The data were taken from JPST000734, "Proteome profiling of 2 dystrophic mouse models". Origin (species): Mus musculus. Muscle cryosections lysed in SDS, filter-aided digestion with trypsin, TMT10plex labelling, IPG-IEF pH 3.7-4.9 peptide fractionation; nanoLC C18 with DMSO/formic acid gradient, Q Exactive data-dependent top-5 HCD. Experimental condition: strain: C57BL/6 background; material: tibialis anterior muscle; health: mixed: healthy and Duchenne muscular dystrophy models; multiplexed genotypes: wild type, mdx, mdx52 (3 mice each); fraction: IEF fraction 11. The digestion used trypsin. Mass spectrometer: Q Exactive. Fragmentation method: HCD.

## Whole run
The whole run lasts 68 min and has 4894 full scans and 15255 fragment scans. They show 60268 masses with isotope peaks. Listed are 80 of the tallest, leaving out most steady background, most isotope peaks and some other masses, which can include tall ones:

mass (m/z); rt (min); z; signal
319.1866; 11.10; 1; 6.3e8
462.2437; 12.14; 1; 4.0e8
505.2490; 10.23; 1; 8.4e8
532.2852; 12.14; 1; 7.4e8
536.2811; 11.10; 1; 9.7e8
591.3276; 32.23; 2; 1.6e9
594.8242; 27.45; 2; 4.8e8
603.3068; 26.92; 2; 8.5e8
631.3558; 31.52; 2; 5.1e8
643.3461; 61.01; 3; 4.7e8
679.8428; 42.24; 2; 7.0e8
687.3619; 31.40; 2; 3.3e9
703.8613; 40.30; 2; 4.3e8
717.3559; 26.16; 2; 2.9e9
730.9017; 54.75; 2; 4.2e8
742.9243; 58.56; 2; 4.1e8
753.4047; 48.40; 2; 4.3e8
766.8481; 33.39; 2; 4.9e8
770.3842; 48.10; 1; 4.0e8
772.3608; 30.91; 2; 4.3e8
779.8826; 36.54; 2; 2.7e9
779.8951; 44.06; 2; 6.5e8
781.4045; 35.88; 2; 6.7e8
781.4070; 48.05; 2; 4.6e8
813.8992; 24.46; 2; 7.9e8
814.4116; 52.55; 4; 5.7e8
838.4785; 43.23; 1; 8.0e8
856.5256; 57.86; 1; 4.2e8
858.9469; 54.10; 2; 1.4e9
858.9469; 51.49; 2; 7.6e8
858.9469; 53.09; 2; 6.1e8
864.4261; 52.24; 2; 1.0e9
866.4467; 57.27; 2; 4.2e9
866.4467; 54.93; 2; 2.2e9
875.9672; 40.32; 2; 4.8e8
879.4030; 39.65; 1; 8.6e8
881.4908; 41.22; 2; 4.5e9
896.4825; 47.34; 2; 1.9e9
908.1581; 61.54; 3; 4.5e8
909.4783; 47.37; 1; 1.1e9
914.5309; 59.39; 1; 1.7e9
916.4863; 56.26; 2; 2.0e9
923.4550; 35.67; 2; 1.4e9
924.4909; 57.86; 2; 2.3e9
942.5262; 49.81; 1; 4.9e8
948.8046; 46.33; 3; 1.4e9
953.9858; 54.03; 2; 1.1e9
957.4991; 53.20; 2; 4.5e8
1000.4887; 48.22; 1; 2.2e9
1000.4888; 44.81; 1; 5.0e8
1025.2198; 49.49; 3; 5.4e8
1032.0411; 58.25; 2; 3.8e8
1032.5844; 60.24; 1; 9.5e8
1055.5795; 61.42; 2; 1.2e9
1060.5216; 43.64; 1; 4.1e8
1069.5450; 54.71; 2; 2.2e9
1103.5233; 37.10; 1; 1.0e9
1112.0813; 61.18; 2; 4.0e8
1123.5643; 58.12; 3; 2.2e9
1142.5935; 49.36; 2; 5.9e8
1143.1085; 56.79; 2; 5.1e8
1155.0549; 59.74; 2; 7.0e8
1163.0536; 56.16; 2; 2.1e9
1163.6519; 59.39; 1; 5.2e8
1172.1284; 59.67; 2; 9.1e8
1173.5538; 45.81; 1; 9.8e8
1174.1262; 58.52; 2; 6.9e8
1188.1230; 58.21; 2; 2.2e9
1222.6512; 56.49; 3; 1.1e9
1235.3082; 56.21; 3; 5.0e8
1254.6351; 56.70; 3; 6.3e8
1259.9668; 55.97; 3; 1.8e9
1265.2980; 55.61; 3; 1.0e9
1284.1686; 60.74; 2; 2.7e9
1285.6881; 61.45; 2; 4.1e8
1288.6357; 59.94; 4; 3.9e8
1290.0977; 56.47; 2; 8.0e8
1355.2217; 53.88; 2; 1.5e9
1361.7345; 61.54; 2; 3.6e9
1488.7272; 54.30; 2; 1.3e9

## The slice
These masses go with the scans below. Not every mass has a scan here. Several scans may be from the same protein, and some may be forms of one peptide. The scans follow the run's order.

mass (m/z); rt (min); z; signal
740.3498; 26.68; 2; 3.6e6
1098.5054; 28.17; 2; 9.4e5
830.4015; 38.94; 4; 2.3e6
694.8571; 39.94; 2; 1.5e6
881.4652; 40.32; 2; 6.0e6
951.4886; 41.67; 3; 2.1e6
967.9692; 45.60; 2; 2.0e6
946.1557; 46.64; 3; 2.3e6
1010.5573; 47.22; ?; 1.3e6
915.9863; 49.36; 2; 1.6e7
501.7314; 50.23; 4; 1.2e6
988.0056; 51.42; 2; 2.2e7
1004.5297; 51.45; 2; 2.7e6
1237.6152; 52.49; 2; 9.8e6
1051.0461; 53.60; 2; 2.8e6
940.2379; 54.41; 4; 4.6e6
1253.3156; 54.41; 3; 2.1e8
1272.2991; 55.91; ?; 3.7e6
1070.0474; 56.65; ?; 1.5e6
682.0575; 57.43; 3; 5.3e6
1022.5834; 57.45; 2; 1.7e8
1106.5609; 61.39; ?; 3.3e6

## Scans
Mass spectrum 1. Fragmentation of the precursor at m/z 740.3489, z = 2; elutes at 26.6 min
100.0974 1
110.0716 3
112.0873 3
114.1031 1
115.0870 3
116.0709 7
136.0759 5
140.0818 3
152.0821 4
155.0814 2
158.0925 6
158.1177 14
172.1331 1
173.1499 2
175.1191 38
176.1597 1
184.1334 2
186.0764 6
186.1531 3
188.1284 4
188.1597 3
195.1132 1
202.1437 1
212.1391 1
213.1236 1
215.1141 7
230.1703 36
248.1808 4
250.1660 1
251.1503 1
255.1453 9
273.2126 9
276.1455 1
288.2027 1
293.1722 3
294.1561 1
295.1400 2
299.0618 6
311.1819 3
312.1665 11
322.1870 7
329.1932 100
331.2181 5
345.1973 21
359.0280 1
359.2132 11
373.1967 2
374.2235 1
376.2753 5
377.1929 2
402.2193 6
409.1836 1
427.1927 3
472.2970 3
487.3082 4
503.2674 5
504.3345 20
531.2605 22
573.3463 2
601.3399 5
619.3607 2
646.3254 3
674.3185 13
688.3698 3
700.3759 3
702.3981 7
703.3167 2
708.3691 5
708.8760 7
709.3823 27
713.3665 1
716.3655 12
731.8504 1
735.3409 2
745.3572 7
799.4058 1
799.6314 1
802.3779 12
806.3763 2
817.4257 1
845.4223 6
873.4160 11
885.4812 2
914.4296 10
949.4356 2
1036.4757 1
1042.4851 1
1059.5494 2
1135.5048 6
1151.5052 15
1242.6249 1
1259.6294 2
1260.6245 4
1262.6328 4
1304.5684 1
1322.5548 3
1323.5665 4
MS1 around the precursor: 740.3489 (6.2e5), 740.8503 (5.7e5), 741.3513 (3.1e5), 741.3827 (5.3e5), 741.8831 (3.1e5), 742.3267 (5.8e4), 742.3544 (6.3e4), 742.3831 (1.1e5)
Interpreted peaks: 175.1191 (y1+) | 329.1932 (y3+) | 735.3409 (y7+) | 806.3763 (y8+) | 949.4356 (y9+) | 1135.5048 (y11+) | 345.1973 (b1+) | 402.2193 (b2+) | 531.2605 (b3+) | 674.3185 (b4+) | 745.3572 (b5+) | 802.3779 (b6+) | 873.4160 (b7+) | 1036.4757 (b8+) | 1151.5052 (b9+) | 158.0925 (y1-NH3+) | 255.1453 (y2-NH3+) | 311.1819 (y3-H2O+) | 312.1665 (y3-NH3+) | 427.1927 (y4-NH3+) | 374.2235 (a2+) | 503.2674 (a3+) | 646.3254 (a4+) | 845.4223 (a7+) | 155.0814 (GP internal) | 112.0873 (R-NH3 immonium) | 136.0759 (Y immonium) | 230.1703 (intact tag)
Putative IDs:
1) (+229.16)-DGEE(+14.02)AGAYDGPR 90%

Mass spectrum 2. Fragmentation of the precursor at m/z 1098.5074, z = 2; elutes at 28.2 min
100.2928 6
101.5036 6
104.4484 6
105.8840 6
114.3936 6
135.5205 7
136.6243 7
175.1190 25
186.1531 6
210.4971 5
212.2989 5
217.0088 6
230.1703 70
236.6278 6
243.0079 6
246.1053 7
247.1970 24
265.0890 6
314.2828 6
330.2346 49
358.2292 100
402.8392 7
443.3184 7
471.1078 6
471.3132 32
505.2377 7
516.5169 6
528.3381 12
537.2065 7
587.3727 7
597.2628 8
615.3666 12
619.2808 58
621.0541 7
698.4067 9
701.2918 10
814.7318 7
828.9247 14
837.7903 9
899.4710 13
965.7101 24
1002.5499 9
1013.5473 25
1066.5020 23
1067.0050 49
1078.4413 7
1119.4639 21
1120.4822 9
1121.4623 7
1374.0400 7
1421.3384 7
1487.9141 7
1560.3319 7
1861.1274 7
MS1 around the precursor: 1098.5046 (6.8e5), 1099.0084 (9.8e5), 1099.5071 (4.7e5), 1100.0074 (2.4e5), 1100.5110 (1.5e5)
Interpreted peaks: 175.1190 (y1+) | 505.2377 (y4+) | 619.2808 (y5+) | 1119.4639 (y9+) | 358.2292 (b1+) | 471.3132 (b2+) | 528.3381 (b3+) | 615.3666 (b4+) | 698.4067 (b5-CH4SO+) | 1013.5473 (b8-CH4SO+) | 330.2346 (a1+) | 443.3184 (a2+) | 587.3727 (a4+) | 1066.5020 (precursor-CH4SO++) | 230.1703 (intact tag) | 1067.0050 (precursor-CH4SO++ isotope)
Putative IDs:
1) (+229.16)-QLGSM(+15.99)SLDEQQDNSNER 99%

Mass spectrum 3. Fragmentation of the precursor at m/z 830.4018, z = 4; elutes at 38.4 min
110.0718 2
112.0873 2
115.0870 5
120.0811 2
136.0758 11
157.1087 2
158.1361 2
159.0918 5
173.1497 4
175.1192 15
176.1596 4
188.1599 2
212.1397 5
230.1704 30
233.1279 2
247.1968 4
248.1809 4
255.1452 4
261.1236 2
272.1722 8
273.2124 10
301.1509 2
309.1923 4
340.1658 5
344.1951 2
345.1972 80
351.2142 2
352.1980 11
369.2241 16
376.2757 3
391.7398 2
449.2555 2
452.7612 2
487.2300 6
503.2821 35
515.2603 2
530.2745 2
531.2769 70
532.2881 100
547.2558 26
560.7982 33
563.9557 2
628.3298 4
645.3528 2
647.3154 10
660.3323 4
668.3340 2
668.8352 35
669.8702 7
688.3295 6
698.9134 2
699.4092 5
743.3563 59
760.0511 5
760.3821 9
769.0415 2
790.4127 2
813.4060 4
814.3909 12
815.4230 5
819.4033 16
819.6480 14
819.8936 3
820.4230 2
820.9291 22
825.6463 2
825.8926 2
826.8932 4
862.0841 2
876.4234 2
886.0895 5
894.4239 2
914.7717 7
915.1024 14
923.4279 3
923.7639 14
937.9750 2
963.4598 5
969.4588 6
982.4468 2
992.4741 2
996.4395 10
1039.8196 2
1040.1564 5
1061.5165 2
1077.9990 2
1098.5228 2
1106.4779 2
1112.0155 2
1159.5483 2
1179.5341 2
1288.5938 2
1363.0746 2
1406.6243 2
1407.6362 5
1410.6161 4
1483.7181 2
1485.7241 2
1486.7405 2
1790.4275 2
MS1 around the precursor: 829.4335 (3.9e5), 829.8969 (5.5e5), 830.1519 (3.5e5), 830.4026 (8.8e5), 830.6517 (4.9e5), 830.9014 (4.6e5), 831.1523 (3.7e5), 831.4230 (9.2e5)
Interpreted peaks: 175.1192 (y1+) | 272.1722 (y2+) | 369.2241 (y3+) | 532.2881 (y4+) | 647.3154 (y5+) | 996.4395 (y8+) | 1410.6161 (y12+) | 345.1972 (b1+) | 547.2558 (b3+) | 452.7612 (b4++) | 503.2821 (b5++) | 560.7982 (b6++) | 668.8352 (b8++) | 157.1087 (y1-H2O+) | 255.1452 (y2-NH3+) | 351.2142 (y3-H2O+) | 352.1980 (y3-NH3+) | 515.2603 (y4-NH3+) | 233.1279 (YP-CO internal) | 261.1236 (YP internal) | 112.0873 (R-NH3 immonium) | 120.0811 (F immonium) | 136.0758 (Y immonium) | 159.0918 (W immonium) | 230.1704 (intact tag)
Putative IDs:
1) (+229.16)-DSDK(+229.16)TDTDWRARPTTDSFDDYPPR via the M+3 peak 90%

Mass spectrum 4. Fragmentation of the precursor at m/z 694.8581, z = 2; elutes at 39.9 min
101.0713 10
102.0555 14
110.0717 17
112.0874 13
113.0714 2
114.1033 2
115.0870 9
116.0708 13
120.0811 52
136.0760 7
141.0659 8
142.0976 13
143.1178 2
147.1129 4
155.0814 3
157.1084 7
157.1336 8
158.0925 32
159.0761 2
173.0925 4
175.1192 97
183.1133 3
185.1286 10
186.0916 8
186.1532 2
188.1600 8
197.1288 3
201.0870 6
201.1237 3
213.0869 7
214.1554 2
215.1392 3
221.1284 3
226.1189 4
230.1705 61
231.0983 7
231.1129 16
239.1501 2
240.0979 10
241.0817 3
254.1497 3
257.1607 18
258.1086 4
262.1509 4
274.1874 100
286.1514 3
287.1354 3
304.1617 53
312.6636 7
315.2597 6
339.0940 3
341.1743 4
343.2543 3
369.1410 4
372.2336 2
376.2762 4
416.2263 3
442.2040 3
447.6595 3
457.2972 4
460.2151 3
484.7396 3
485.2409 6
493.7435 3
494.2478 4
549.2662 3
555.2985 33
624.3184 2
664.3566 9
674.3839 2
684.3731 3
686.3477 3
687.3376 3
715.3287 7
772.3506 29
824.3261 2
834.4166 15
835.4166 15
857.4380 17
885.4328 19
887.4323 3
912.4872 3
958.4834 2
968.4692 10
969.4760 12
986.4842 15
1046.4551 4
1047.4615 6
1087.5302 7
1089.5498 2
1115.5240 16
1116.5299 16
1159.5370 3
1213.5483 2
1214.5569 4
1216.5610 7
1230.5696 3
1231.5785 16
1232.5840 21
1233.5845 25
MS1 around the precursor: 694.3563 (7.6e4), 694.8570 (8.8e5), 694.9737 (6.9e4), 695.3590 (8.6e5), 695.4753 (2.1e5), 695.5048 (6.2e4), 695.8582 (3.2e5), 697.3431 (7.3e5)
Interpreted peaks: 175.1192 (y1+) | 274.1874 (y2+) | 674.3839 (y6+) | 834.4166 (y7+) | 1046.4551 (y9+) | 343.2543 (b1+) | 555.2985 (b3+) | 715.3287 (b4+) | 772.3506 (b5+) | 885.4328 (b6+) | 986.4842 (b7+) | 1115.5240 (b8+) | 157.1084 (y1-H2O+) | 158.0925 (y1-NH3+) | 257.1607 (y2-NH3+) | 968.4692 (b7-H2O+) | 315.2597 (a1+) | 687.3376 (a4+) | 857.4380 (a6+) | 958.4834 (a7+) | 1087.5302 (a8+) | 686.3477 (precursor-NH3++) | 102.0555 (E immonium) | 112.0874 (R-NH3 immonium) | 230.1705 (intact tag) | 835.4166 (y7+ isotope) | 969.4760 (b7-H2O+ isotope) | 1116.5299 (b8+ isotope)
Putative IDs:
1) (+229.16)-LDD(-18.01)C(+57.02)GLTEVR 50%
2) (+229.16)-LD(-18.01)DC(+57.02)GLTEVR 40%
These differ only in where the modification sits.

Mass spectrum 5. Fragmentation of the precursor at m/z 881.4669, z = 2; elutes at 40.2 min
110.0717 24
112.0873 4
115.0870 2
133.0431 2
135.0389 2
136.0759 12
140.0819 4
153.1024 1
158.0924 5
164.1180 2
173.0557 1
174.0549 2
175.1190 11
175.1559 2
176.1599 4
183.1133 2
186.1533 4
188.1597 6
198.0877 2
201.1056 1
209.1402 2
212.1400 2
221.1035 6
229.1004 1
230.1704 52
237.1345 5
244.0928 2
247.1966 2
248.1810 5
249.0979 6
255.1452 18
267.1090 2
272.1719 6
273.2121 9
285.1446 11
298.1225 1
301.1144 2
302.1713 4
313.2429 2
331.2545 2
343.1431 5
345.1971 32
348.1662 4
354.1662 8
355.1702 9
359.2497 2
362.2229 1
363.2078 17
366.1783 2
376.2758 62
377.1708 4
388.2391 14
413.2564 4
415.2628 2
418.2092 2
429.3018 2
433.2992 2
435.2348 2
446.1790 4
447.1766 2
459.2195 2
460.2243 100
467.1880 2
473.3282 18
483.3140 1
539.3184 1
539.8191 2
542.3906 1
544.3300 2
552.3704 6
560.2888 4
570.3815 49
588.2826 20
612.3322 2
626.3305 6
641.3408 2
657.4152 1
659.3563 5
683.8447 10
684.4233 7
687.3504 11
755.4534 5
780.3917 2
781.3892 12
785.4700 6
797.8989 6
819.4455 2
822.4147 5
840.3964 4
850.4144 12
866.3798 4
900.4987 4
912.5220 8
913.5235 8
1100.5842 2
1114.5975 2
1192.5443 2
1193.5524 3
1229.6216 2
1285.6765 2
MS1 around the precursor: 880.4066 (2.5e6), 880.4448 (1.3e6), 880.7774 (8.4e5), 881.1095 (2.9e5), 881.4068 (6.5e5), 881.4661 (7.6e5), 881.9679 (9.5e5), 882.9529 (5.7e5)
Interpreted peaks: 376.2758 (y1+) | 473.3282 (y2+) | 570.3815 (y3+) | 684.4233 (y4+) | 912.5220 (y6+) | 345.1971 (b1+) | 460.2243 (b2+) | 588.2826 (b3+) | 687.3504 (b4+) | 850.4144 (b5+) | 1192.5443 (b8+) | 359.2497 (y1-NH3+) | 552.3704 (y3-H2O+) | 1285.6765 (y9-NH3+) | 560.2888 (a3+) | 659.3563 (a4+) | 822.4147 (a5+) | 201.1056 (PM-CO internal) | 229.1004 (PM internal) | 244.0928 (DQ internal) | 343.1431 (PMN internal) | 136.0759 (Y immonium) | 230.1704 (intact tag) | 913.5235 (y6+ isotope)
Putative IDs:
1) (+229.16)-DDQVYPMNPPK(+229.16) 99%

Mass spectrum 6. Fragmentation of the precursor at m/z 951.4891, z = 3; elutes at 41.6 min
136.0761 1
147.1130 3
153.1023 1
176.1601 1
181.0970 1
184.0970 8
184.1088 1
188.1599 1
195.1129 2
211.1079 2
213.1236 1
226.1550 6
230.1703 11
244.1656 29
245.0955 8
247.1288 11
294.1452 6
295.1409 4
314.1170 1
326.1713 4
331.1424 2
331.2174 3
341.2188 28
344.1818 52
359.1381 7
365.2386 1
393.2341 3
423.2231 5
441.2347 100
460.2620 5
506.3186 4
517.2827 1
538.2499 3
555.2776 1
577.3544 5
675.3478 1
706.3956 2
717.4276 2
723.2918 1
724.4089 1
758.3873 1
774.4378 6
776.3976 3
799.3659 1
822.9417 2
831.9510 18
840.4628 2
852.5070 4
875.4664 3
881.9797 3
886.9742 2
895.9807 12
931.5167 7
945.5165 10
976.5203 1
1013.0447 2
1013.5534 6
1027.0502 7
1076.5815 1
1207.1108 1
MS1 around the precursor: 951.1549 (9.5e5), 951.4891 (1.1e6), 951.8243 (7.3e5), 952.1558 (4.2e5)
Interpreted peaks: 331.2174 (b1+) | 460.2620 (b2+) | 517.2827 (b3+) | 675.3478 (b5+) | 776.3976 (b6+) | 875.4664 (b7+) | 976.5203 (b8+) | 758.3873 (b6-H2O+) | 136.0761 (Y immonium) | 230.1703 (intact tag)
Putative IDs:
1) (+229.16)-TEGGTTVTVK(+100.02)DDQVYPM(+15.99)NPPK(+229.16) via the M+1 peak 35%
2) anything else 65%

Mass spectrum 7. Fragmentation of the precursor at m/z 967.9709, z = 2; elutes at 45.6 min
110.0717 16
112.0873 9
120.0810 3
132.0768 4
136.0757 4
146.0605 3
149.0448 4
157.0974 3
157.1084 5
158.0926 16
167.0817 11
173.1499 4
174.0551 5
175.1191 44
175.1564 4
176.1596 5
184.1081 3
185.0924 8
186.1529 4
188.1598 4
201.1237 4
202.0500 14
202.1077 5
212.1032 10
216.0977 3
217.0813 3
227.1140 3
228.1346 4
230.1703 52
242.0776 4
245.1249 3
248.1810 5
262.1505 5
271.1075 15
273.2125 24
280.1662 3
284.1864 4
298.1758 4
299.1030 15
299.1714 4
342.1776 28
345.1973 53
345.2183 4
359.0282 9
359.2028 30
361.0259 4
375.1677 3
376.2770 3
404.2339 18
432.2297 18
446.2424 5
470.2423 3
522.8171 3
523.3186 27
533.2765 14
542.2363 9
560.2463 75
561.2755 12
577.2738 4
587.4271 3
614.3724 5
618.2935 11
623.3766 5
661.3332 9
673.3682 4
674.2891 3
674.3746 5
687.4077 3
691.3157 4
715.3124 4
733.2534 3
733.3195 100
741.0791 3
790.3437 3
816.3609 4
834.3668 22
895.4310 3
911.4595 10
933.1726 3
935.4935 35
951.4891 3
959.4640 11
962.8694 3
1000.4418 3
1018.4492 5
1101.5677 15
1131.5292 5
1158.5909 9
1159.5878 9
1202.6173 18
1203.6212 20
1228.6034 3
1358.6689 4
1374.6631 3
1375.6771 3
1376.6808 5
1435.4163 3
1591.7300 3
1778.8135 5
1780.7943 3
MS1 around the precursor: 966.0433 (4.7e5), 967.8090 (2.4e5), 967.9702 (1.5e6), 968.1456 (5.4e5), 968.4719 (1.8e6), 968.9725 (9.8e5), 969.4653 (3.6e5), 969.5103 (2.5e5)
Interpreted peaks: 175.1191 (y1+) | 262.1505 (y2+) | 359.2028 (y3+) | 577.2738 (y4+) | 691.3157 (y5+) | 1101.5677 (y9+) | 1202.6173 (y10+) | 1374.6631 (y12+) | 345.1973 (b1+) | 432.2297 (b2+) | 561.2755 (b3+) | 618.2935 (b4+) | 733.3195 (b5+) | 834.3668 (b6+) | 1018.4492 (b8+) | 1131.5292 (b9+) | 1358.6689 (b11+) | 157.1084 (y1-H2O+) | 158.0926 (y1-NH3+) | 245.1249 (y2-NH3+) | 342.1776 (y3-NH3+) | 560.2463 (y4-NH3+) | 674.2891 (y5-NH3+) | 715.3124 (b5-H2O+) | 816.3609 (b6-H2O+) | 1000.4418 (b8-H2O+) | 404.2339 (a2+) | 533.2765 (a3+) | 959.4640 (precursor-NH3++) | 157.0974 (PS-CO internal) | 167.0817 (PS-H2O internal) | 185.0924 (PS internal) | 201.1237 (SL internal) | 217.0813 (SE internal) | 228.1346 (IN internal) | 280.1662 (PSL-H2O internal) | 298.1758 (PSL internal) | 112.0873 (R-NH3 immonium) | 230.1703 (intact tag) | 1203.6212 (y10+ isotope) | 1375.6771 (y12+ isotope) | 1376.6808 (y12+ 2nd isotope)
Putative IDs:
1) (+229.16)-DSEGDTPSLINW(+31.99)PSR 90%

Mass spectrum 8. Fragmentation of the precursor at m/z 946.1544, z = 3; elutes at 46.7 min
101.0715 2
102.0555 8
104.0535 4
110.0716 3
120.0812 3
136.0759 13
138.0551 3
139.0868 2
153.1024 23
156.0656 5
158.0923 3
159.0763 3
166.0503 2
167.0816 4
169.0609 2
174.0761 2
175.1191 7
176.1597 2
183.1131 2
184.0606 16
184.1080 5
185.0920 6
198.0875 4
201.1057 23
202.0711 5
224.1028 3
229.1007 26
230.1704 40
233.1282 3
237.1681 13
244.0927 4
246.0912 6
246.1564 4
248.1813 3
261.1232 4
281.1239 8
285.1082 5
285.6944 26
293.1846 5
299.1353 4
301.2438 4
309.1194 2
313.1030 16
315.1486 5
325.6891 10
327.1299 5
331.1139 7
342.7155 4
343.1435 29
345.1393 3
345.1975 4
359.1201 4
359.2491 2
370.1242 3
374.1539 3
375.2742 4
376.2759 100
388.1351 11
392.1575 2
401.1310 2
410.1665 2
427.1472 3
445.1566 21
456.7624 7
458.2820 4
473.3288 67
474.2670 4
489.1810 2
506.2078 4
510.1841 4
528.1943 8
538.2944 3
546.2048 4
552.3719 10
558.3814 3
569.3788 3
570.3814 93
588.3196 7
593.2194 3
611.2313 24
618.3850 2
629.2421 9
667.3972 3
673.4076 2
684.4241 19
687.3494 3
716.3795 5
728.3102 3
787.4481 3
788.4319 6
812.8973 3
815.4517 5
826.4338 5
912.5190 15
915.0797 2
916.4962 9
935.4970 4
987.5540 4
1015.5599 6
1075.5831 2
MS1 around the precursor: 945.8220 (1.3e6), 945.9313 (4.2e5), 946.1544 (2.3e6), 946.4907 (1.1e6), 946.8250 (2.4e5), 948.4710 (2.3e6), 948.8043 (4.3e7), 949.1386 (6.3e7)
Interpreted peaks: 376.2759 (y1+) | 473.3288 (y2+) | 237.1681 (y2++) | 570.3814 (y3+) | 285.6944 (y3++) | 684.4241 (y4+) | 342.7155 (y4++) | 912.5190 (y6+) | 456.7624 (y6++) | 538.2944 (y7++) | 1075.5831 (b9+) | 359.2491 (y1-NH3+) | 552.3719 (y3-H2O+) | 667.3972 (y4-NH3+) | 159.0763 (GT internal) | 201.1057 (PM-CO internal) | 229.1007 (PM internal) | 233.1282 (YP-CO internal) | 244.0927 (DQ internal) | 246.0912 (MN internal) | 261.1232 (YP internal) | 343.1435 (PMN internal) | 345.1393 (EGGT internal) | 359.1201 (DDQ internal) | 506.2078 (YPMN internal) | 101.0715 (Q immonium) | 102.0555 (E immonium) | 104.0535 (M immonium) | 136.0759 (Y immonium) | 230.1704 (intact tag)
Putative IDs:
1) (+229.16)-TEGGTTVTVK(+100.02)DDQVYPMNPPK(+229.16) via the M+1 peak 40%
2) anything else 60%

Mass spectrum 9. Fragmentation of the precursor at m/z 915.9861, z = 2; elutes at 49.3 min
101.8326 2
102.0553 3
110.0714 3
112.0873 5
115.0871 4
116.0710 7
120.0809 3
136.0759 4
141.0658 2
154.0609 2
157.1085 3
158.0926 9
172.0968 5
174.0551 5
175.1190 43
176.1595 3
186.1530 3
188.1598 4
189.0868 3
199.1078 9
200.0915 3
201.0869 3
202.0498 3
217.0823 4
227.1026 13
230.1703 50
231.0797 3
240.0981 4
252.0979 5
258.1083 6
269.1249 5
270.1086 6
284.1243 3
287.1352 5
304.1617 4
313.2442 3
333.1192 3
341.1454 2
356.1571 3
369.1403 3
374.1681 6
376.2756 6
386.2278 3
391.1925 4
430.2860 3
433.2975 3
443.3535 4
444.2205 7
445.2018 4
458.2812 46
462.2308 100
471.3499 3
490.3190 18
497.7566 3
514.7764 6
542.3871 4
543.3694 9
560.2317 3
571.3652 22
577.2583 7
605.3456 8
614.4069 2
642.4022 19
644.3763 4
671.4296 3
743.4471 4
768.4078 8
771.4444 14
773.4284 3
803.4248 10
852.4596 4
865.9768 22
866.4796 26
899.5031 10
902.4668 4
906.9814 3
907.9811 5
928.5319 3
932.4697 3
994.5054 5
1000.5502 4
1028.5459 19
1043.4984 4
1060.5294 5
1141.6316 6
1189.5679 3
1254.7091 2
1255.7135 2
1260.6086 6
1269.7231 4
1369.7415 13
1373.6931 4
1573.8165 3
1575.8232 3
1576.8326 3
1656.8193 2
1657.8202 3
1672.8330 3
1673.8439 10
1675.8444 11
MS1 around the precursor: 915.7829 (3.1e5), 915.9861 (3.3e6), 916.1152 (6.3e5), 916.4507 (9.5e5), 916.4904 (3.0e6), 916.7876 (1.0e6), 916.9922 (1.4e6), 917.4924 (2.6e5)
Interpreted peaks: 175.1190 (y1+) | 304.1617 (y2+) | 391.1925 (y3+) | 462.2308 (y4+) | 577.2583 (y5+) | 803.4248 (y7+) | 932.4697 (y8+) | 1060.5294 (y9+) | 1189.5679 (y10+) | 1260.6086 (y11+) | 1373.6931 (y12+) | 458.2812 (b1+) | 571.3652 (b2+) | 642.4022 (b3+) | 771.4444 (b4+) | 899.5031 (b5+) | 1028.5459 (b6+) | 514.7764 (b6++) | 1141.6316 (b7+) | 1254.7091 (b8+) | 1369.7415 (b9+) | 157.1085 (y1-H2O+) | 158.0926 (y1-NH3+) | 287.1352 (y2-NH3+) | 374.1681 (y3-NH3+) | 444.2205 (y4-H2O+) | 445.2018 (y4-NH3+) | 560.2317 (y5-NH3+) | 1043.4984 (y9-NH3+) | 430.2860 (a1+) | 543.3694 (a2+) | 614.4069 (a3+) | 743.4471 (a4+) | 1000.5502 (a6+) | 906.9814 (precursor-H2O++) | 189.0868 (SE-CO internal) | 201.0869 (AE internal) | 217.0823 (SE internal) | 240.0981 (EQ-H2O internal) | 258.1083 (EQ internal) | 102.0553 (E immonium) | 112.0873 (R-NH3 immonium) | 230.1703 (intact tag) | 1255.7135 (b8+ isotope)
Putative IDs:
1) (+229.16)-K(+100.02)IAEQELLDASER 90%

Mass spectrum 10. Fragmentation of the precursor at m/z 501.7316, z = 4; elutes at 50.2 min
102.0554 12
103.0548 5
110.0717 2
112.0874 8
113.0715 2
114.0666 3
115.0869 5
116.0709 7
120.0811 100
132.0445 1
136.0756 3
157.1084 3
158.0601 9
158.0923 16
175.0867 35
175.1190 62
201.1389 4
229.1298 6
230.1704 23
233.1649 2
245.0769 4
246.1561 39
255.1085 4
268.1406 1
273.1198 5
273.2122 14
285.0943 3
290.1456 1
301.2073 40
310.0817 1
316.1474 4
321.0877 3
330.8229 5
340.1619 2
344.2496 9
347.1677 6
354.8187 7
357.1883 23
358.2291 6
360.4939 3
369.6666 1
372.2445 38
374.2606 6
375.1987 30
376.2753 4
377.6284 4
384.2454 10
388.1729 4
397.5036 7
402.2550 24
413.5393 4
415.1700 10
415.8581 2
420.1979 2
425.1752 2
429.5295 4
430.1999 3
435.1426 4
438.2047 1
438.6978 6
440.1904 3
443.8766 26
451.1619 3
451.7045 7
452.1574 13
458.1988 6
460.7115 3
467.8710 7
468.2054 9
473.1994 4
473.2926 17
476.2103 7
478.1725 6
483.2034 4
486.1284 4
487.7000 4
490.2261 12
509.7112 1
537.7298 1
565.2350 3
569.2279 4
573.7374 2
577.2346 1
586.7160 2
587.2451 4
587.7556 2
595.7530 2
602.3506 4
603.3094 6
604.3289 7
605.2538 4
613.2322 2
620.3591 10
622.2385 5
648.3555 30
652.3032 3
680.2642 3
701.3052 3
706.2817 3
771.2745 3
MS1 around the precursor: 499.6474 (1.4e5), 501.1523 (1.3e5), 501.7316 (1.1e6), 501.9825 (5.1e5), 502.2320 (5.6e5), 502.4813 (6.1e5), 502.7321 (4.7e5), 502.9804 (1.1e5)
Interpreted peaks: 175.1190 (y1+) | 246.1561 (y2+) | 375.1987 (y3+) | 490.2261 (y4+) | 603.3094 (y5+) | 586.7160 (y11++) | 622.2385 (y12++) | 301.2073 (b1+) | 372.2445 (b2+) | 648.3555 (b4+) | 157.1084 (y1-H2O+) | 158.0923 (y1-NH3+) | 229.1298 (y2-NH3+) | 357.1883 (y3-H2O+) | 473.1994 (y4-NH3+) | 613.2322 (y12-H2O++) | 273.2122 (a1+) | 344.2496 (a2+) | 473.2926 (a3+) | 620.3591 (a4+) | 245.0769 (DE internal) | 102.0554 (E immonium) | 112.0874 (R-NH3 immonium) | 120.0811 (F immonium) | 230.1704 (intact tag)
Putative IDs:
1) (+229.16)-AAEFLAAC(+57.02)AGGDLDEAR, carrying a calcium ion in place of two protons (+37.947 Da) at an undetermined site 90%

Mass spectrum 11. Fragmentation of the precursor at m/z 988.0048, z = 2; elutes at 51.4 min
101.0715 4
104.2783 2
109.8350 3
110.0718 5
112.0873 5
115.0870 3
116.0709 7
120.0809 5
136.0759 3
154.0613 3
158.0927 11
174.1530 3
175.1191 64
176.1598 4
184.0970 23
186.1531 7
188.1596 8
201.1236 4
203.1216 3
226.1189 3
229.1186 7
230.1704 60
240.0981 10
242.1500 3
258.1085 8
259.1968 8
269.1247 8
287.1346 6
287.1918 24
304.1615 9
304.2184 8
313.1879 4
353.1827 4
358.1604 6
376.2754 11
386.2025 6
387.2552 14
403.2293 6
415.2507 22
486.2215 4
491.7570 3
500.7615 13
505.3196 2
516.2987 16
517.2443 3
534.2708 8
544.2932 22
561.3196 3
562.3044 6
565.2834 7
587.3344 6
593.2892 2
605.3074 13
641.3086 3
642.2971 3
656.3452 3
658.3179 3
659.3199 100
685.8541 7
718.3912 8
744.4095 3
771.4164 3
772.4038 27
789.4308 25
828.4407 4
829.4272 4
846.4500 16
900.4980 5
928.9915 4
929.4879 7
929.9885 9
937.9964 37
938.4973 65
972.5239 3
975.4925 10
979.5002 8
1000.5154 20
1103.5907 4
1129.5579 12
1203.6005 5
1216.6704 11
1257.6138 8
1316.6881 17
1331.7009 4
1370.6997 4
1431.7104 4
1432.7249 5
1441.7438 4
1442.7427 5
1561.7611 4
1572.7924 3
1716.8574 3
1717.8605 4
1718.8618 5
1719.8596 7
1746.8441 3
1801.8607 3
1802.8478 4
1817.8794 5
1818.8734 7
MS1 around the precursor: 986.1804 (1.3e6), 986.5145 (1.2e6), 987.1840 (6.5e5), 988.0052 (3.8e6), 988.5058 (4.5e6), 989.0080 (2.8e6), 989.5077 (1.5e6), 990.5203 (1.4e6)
Interpreted peaks: 175.1191 (y1+) | 304.1615 (y2+) | 403.2293 (y3+) | 534.2708 (y4+) | 605.3074 (y5+) | 718.3912 (y6+) | 846.4500 (y7+) | 975.4925 (y8+) | 1203.6005 (y9+) | 1316.6881 (y10+) | 1431.7104 (y11+) | 287.1918 (b1+) | 415.2507 (b2+) | 544.2932 (b3+) | 659.3199 (b4+) | 772.4038 (b5+) | 1000.5154 (b6+) | 1129.5579 (b7+) | 565.2834 (b7++) | 1257.6138 (b8+) | 1370.6997 (b9+) | 685.8541 (b9++) | 1441.7438 (b10+) | 158.0927 (y1-NH3+) | 287.1346 (y2-NH3+) | 386.2025 (y3-NH3+) | 517.2443 (y4-NH3+) | 828.4407 (y7-H2O+) | 829.4272 (y7-NH3+) | 641.3086 (b4-H2O+) | 642.2971 (b4-NH3+) | 259.1968 (a1+) | 387.2552 (a2+) | 516.2987 (a3+) | 744.4095 (a5+) | 972.5239 (a6+) | 201.1236 (DL-CO internal) | 229.1186 (DL internal) | 240.0981 (QE-H2O internal) | 242.1500 (QL internal) | 258.1085 (QE internal) | 313.1879 (QLA internal) | 358.1604 (K(+100.02)E internal) | 486.2215 (K(+100.02)EQ internal) | 101.0715 (Q immonium) | 112.0873 (R-NH3 immonium) | 230.1704 (intact tag) | 1432.7249 (y11+ isotope) | 1442.7427 (b10+ isotope)
Putative IDs:
1) (+229.16)-GQEDLK(+100.02)EQLAMVER 90%

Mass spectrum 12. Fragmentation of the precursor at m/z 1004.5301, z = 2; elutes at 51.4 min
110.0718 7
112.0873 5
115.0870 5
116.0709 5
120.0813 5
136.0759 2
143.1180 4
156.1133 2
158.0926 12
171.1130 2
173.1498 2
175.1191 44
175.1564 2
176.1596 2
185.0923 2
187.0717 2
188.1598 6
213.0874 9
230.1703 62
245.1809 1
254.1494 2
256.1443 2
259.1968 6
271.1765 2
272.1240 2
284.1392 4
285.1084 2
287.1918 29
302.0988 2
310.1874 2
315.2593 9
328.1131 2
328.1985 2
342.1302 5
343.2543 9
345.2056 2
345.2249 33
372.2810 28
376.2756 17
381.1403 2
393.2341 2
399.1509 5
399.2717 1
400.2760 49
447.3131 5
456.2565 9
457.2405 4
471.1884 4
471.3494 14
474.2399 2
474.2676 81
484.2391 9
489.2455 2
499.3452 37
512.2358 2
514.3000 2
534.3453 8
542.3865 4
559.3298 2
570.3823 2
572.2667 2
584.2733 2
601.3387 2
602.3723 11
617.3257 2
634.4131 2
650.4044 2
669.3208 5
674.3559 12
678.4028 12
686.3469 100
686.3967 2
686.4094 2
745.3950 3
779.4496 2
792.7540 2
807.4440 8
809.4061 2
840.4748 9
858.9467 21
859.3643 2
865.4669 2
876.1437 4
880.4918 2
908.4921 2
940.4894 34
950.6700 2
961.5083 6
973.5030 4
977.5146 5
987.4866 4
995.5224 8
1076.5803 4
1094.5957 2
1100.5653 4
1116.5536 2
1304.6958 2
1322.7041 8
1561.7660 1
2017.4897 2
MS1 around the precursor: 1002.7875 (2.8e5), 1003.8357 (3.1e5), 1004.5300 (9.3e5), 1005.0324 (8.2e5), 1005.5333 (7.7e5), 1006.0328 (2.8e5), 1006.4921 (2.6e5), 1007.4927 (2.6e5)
Interpreted peaks: 376.2756 (y1+) | 447.3131 (y2+) | 534.3453 (y3+) | 343.2543 (b1+) | 559.3298 (b3+) | 674.3559 (b4+) | 745.3950 (b5+) | 973.5030 (b7+) | 1561.7660 (b12+) | 840.4748 (b6-H2O+) | 315.2593 (a1+) | 230.1703 (intact tag)
Putative IDs:
1) (+229.16)-LSEDALDC(+57.02)EIVSAK(+229.16) 45%
2) anything else 55%

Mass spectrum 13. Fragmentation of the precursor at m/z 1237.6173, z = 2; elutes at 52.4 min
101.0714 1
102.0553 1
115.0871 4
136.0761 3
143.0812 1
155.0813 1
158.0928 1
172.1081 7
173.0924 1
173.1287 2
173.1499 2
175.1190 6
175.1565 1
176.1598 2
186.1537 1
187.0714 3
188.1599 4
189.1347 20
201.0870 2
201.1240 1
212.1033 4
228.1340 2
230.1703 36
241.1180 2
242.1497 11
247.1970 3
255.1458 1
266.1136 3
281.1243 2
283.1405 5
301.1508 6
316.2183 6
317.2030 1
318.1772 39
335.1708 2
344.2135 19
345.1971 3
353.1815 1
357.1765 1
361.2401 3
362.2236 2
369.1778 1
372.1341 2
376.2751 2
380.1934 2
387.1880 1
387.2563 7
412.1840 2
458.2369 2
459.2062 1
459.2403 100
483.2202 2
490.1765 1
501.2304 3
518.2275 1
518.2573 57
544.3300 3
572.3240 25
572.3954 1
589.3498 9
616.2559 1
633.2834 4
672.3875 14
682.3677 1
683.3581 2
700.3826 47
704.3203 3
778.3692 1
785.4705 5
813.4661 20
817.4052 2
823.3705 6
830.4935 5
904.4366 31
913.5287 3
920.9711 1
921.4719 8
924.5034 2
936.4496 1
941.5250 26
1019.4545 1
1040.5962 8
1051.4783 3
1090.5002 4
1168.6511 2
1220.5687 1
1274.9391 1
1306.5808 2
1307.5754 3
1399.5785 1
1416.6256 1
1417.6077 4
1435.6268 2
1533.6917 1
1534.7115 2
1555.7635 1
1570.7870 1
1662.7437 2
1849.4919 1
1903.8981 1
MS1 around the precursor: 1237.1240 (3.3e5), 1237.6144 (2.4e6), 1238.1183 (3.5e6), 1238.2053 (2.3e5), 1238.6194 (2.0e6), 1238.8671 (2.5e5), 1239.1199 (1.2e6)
Interpreted peaks: 175.1190 (y1+) | 318.1772 (y2+) | 518.2573 (y4+) | 633.2834 (y5+) | 704.3203 (y6+) | 817.4052 (y7+) | 904.4366 (y8+) | 1019.4545 (y9+) | 1090.5002 (y10+) | 1306.5808 (y12+) | 1533.6917 (y14+) | 344.2135 (b1+) | 459.2403 (b2+) | 572.3240 (b3+) | 700.3826 (b4+) | 813.4661 (b5+) | 941.5250 (b6+) | 1040.5962 (b7+) | 1168.6511 (b8+) | 1570.7870 (b12+) | 158.0928 (y1-NH3+) | 301.1508 (y2-NH3+) | 501.2304 (y4-NH3+) | 616.2559 (y5-NH3+) | 1416.6256 (y13-H2O+) | 1417.6077 (y13-NH3+) | 682.3677 (b4-H2O+) | 683.3581 (b4-NH3+) | 924.5034 (b6-NH3+) | 316.2183 (a1+) | 544.3300 (a3+) | 672.3875 (a4+) | 785.4705 (a5+) | 913.5287 (a6+) | 173.0924 (EA-CO internal) | 173.1287 (SL-CO internal) | 187.0714 (AD internal) | 201.0870 (EA internal) | 201.1240 (SL internal) | 228.1340 (QV internal) | 242.1497 (LQ internal) | 357.1765 (DLQ internal) | 387.1880 (ADSL internal) | 101.0714 (Q immonium) | 102.0553 (E immonium) | 230.1703 (intact tag)
Putative IDs:
1) (+229.16)-NDLQLQVQSEADSLADAEE(+14.02)R 85%
2) anything else 15%

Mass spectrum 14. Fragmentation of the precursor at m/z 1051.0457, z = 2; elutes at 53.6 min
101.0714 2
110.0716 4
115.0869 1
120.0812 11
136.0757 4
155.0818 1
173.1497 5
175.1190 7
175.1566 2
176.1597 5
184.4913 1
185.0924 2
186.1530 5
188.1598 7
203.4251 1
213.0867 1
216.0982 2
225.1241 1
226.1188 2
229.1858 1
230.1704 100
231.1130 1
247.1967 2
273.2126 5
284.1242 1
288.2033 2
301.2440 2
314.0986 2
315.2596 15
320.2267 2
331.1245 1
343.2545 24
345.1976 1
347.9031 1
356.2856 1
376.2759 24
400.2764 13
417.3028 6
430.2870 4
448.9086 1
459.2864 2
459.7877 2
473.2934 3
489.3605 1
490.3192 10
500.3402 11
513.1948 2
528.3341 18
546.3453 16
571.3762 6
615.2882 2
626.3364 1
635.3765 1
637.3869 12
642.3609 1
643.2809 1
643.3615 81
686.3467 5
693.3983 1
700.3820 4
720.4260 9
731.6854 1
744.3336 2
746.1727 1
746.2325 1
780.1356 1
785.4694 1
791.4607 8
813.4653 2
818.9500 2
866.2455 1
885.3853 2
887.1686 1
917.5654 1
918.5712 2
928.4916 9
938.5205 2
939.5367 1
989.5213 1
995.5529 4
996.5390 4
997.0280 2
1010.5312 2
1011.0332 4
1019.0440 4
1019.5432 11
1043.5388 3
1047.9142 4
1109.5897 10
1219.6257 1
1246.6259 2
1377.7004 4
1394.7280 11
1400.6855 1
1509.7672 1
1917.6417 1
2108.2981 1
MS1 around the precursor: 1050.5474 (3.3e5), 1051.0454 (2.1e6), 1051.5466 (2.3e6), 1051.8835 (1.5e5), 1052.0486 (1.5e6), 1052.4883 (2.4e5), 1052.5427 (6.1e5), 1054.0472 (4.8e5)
Interpreted peaks: 376.2759 (y1+) | 490.3192 (y2+) | 637.3869 (y3+) | 343.2545 (b1+) | 400.2764 (b2+) | 528.3341 (b3+) | 643.3615 (b4+) | 700.3820 (b5+) | 813.4653 (b6+) | 928.4916 (b7+) | 1246.6259 (b10+) | 473.2934 (y2-NH3+) | 720.4260 (y4-CH4SO+) | 791.4607 (y5-CH4SO+) | 995.5529 (y7-CH4SO+) | 1109.5897 (y8-CH4SO+) | 1394.7280 (y11-CH4SO+) | 626.3364 (b4-NH3+) | 315.2596 (a1+) | 500.3402 (a3+) | 785.4694 (a6+) | 1019.0440 (precursor-CH4SO++) | 101.0714 (Q immonium) | 120.0812 (F immonium) | 230.1704 (intact tag)
Putative IDs:
1) (+229.16)-LGQN(+0.98)GLDNGFAM(+15.99)FNK(+229.16) 99%

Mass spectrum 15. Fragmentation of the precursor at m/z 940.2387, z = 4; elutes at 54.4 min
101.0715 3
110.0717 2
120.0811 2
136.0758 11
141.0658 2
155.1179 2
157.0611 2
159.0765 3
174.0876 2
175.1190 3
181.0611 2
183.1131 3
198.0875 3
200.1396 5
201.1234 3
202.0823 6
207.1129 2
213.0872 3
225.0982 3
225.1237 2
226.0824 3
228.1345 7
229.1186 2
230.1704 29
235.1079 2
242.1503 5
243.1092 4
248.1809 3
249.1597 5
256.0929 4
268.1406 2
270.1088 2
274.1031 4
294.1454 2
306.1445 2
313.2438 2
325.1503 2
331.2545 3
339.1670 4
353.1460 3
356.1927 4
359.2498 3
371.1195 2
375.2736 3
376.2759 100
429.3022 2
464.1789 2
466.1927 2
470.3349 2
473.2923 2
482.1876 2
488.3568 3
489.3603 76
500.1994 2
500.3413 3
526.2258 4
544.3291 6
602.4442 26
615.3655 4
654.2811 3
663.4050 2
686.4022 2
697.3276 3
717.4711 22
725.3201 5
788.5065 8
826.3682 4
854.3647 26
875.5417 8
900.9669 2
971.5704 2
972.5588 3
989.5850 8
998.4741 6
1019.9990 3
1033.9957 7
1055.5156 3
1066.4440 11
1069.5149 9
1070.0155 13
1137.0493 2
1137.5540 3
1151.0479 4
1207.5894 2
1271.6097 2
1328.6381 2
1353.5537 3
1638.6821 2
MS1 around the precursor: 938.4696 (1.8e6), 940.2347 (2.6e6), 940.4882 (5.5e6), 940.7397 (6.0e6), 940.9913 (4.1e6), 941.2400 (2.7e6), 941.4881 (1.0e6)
Interpreted peaks: 376.2759 (y1+) | 489.3603 (y2+) | 602.4442 (y3+) | 717.4711 (y4+) | 788.5065 (y5+) | 875.5417 (y6+) | 989.5850 (y7+) | 654.2811 (b3+) | 725.3201 (b4+) | 854.3647 (b5+) | 1066.4440 (b7+) | 1353.5537 (b10+) | 1638.6821 (b13+) | 998.4741 (b14++) | 1033.9957 (b15++) | 1069.5149 (b16++) | 1151.0479 (b17++) | 1207.5894 (b18++) | 1271.6097 (b19++) | 1328.6381 (b20++) | 359.2498 (y1-NH3+) | 971.5704 (y7-H2O+) | 972.5588 (y7-NH3+) | 141.0658 (GT-H2O internal) | 159.0765 (GT internal) | 174.0876 (NS-CO internal) | 200.1396 (NL-CO internal) | 201.1234 (EV-CO internal) | 202.0823 (NS internal) | 207.1129 (AY-CO internal) | 213.0872 (PD internal) | 228.1345 (NL internal) | 229.1186 (EV internal) | 235.1079 (AY internal) | 242.1503 (LQ internal) | 243.1092 (QN internal) | 256.0929 (DGT-H2O internal) | 270.1088 (PDG internal) | 274.1031 (DGT internal) | 306.1445 (AAY internal) | 356.1927 (LQN internal) | 429.3022 (K(+229.16)A internal) | 473.2923 (DK(+229.16) internal) | 500.1994 (PDGTE internal) | 500.3413 (K(+229.16)AA internal) | 544.3291 (ADK(+229.16) internal) | 615.3655 (ADK(+229.16)A internal) | 663.4050 (K(+229.16)AAY internal) | 101.0715 (Q immonium) | 136.0758 (Y immonium) | 230.1704 (intact tag) | 1070.0155 (b16++ isotope)
Putative IDs:
1) (+229.16)-EEQAEPDGTEVADK(+229.16)AAYLQNLNSADLLK(+229.16), carrying a potassium ion in place of a proton (+37.956 Da) at an undetermined site 90%

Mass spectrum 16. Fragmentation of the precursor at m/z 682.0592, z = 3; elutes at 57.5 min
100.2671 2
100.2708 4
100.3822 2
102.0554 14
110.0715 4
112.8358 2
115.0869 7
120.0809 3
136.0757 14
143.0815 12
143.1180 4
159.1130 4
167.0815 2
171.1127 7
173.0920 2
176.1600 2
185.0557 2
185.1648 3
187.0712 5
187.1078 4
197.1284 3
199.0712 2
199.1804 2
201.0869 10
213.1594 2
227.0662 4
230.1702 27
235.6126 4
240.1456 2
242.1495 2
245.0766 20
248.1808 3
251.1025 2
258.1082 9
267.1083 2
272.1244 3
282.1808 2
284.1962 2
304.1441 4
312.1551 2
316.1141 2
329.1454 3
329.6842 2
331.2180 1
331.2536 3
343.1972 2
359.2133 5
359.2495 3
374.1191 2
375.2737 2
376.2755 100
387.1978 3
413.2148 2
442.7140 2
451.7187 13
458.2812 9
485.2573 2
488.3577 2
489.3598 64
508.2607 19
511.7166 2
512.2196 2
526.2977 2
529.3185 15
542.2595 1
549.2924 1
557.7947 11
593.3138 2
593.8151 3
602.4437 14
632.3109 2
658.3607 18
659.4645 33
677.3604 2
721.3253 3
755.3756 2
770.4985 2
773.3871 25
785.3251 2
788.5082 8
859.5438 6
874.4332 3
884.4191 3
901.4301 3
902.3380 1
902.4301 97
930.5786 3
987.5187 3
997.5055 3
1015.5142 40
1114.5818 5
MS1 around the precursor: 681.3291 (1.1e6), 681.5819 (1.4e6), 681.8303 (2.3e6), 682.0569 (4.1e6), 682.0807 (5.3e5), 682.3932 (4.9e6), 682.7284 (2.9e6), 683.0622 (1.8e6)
Interpreted peaks: 376.2755 (y1+) | 489.3598 (y2+) | 602.4437 (y3+) | 659.4645 (y4+) | 788.5082 (y5+) | 859.5438 (y6+) | 930.5786 (y7+) | 359.2133 (b1+) | 458.2812 (b2+) | 529.3185 (b3+) | 658.3607 (b4+) | 773.3871 (b5+) | 902.4301 (b6+) | 1015.5142 (b7+) | 1114.5818 (b8+) | 359.2495 (y1-NH3+) | 770.4985 (y5-H2O+) | 755.3756 (b5-H2O+) | 884.4191 (b6-H2O+) | 997.5055 (b7-H2O+) | 331.2180 (a1+) | 874.4332 (a6+) | 987.5187 (a7+) | 115.0869 (AA-CO internal) | 143.0815 (AA internal) | 143.1180 (VA-CO internal) | 171.1127 (VA internal) | 173.0920 (AE-CO internal) | 185.1648 (LV-CO internal) | 187.0712 (EG internal) | 201.0869 (AE internal) | 213.1594 (LV internal) | 227.0662 (ED-H2O internal) | 242.1495 (VAA internal) | 245.0766 (ED internal) | 258.1082 (AEG internal) | 272.1244 (AAE internal) | 284.1962 (LVA internal) | 316.1141 (AED internal) | 329.1454 (AAEG internal) | 374.1191 (EDE internal) | 102.0554 (E immonium) | 230.1702 (intact tag)
Putative IDs:
1) (+229.16)-EVAEDELVAAEGLLK(+229.16) 99%

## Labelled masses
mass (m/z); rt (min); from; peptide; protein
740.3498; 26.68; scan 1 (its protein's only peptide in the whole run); (+229.16)-DGEE(+14.02)AGAYDGPR; Pdia3 (rests on one peptide)
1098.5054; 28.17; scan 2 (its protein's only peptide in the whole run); (+229.16)-QLGSM(+15.99)SLDEQQDNSNER; Dcaf6 (rests on one peptide)
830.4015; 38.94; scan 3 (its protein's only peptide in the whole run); (+229.16)-DSDK(+229.16)TDTDWRARPTTDSFDDYPPR via the M+3 peak; Eif4b (rests on one peptide)
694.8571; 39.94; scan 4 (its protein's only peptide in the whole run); (+229.16)-LDD(-18.01)C(+57.02)GLTEVR (site uncertain); Rnh1 (rests on one peptide)
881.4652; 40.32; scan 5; (+229.16)-DDQVYPMNPPK(+229.16); Myh1
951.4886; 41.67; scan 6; (+229.16)-TEGGTTVTVK(+100.02)DDQVYPM(+15.99)NPPK(+229.16) via the M+1 peak (only a guess); Myh1, if the peptide is right
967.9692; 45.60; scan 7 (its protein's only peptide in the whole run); (+229.16)-DSEGDTPSLINW(+31.99)PSR; Svil (rests on one peptide)
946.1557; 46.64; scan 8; (+229.16)-TEGGTTVTVK(+100.02)DDQVYPMNPPK(+229.16) via the M+1 peak (only a guess); Myh1, if the peptide is right
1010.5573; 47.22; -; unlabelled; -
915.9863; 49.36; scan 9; (+229.16)-K(+100.02)IAEQELLDASER; Myh1 (or a close relative)
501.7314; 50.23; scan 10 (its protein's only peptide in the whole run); (+229.16)-AAEFLAAC(+57.02)AGGDLDEAR + a calcium ion in place of two protons (+37.947 Da) (site open); Ppp1r12c (rests on one peptide)
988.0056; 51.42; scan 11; (+229.16)-GQEDLK(+100.02)EQLAMVER; Myh1 (or a close relative)
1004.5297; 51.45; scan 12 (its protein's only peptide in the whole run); (+229.16)-LSEDALDC(+57.02)EIVSAK(+229.16) (only a guess); Cap2, if the peptide is right (rests on one peptide)
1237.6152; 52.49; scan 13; (+229.16)-NDLQLQVQSEADSLADAEE(+14.02)R; Myh1 (or a close relative)
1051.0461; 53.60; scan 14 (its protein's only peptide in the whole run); (+229.16)-LGQN(+0.98)GLDNGFAM(+15.99)FNK(+229.16); Acox3 (rests on one peptide)
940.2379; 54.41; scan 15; (+229.16)-EEQAEPDGTEVADK(+229.16)AAYLQNLNSADLLK(+229.16) with a potassium ion in place of a proton (+37.956 Da) (unlocalised); Myh1
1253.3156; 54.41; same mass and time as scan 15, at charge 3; (+229.16)-EEQAEPDGTEVADK(+229.16)AAYLQNLNSADLLK(+229.16) with a potassium ion in place of a proton (+37.956 Da) (unlocalised); Myh1
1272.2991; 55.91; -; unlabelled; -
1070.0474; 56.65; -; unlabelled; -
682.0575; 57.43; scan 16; (+229.16)-EVAEDELVAAEGLLK(+229.16); Lama2
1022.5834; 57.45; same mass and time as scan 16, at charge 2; (+229.16)-EVAEDELVAAEGLLK(+229.16); Lama2
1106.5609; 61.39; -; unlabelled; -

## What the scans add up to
- Scans 5, 9, 11, 13 and 15: 5 peptides of Myosin-1 (Myh1, Q5SX40). These scans cover residues 74-84, 373-400, 892-911, 1670-1683 and 1707-1719 of its 1942 residues. 3 of the peptides could also come from a close relative. Scans 6 and 8 may belong here too.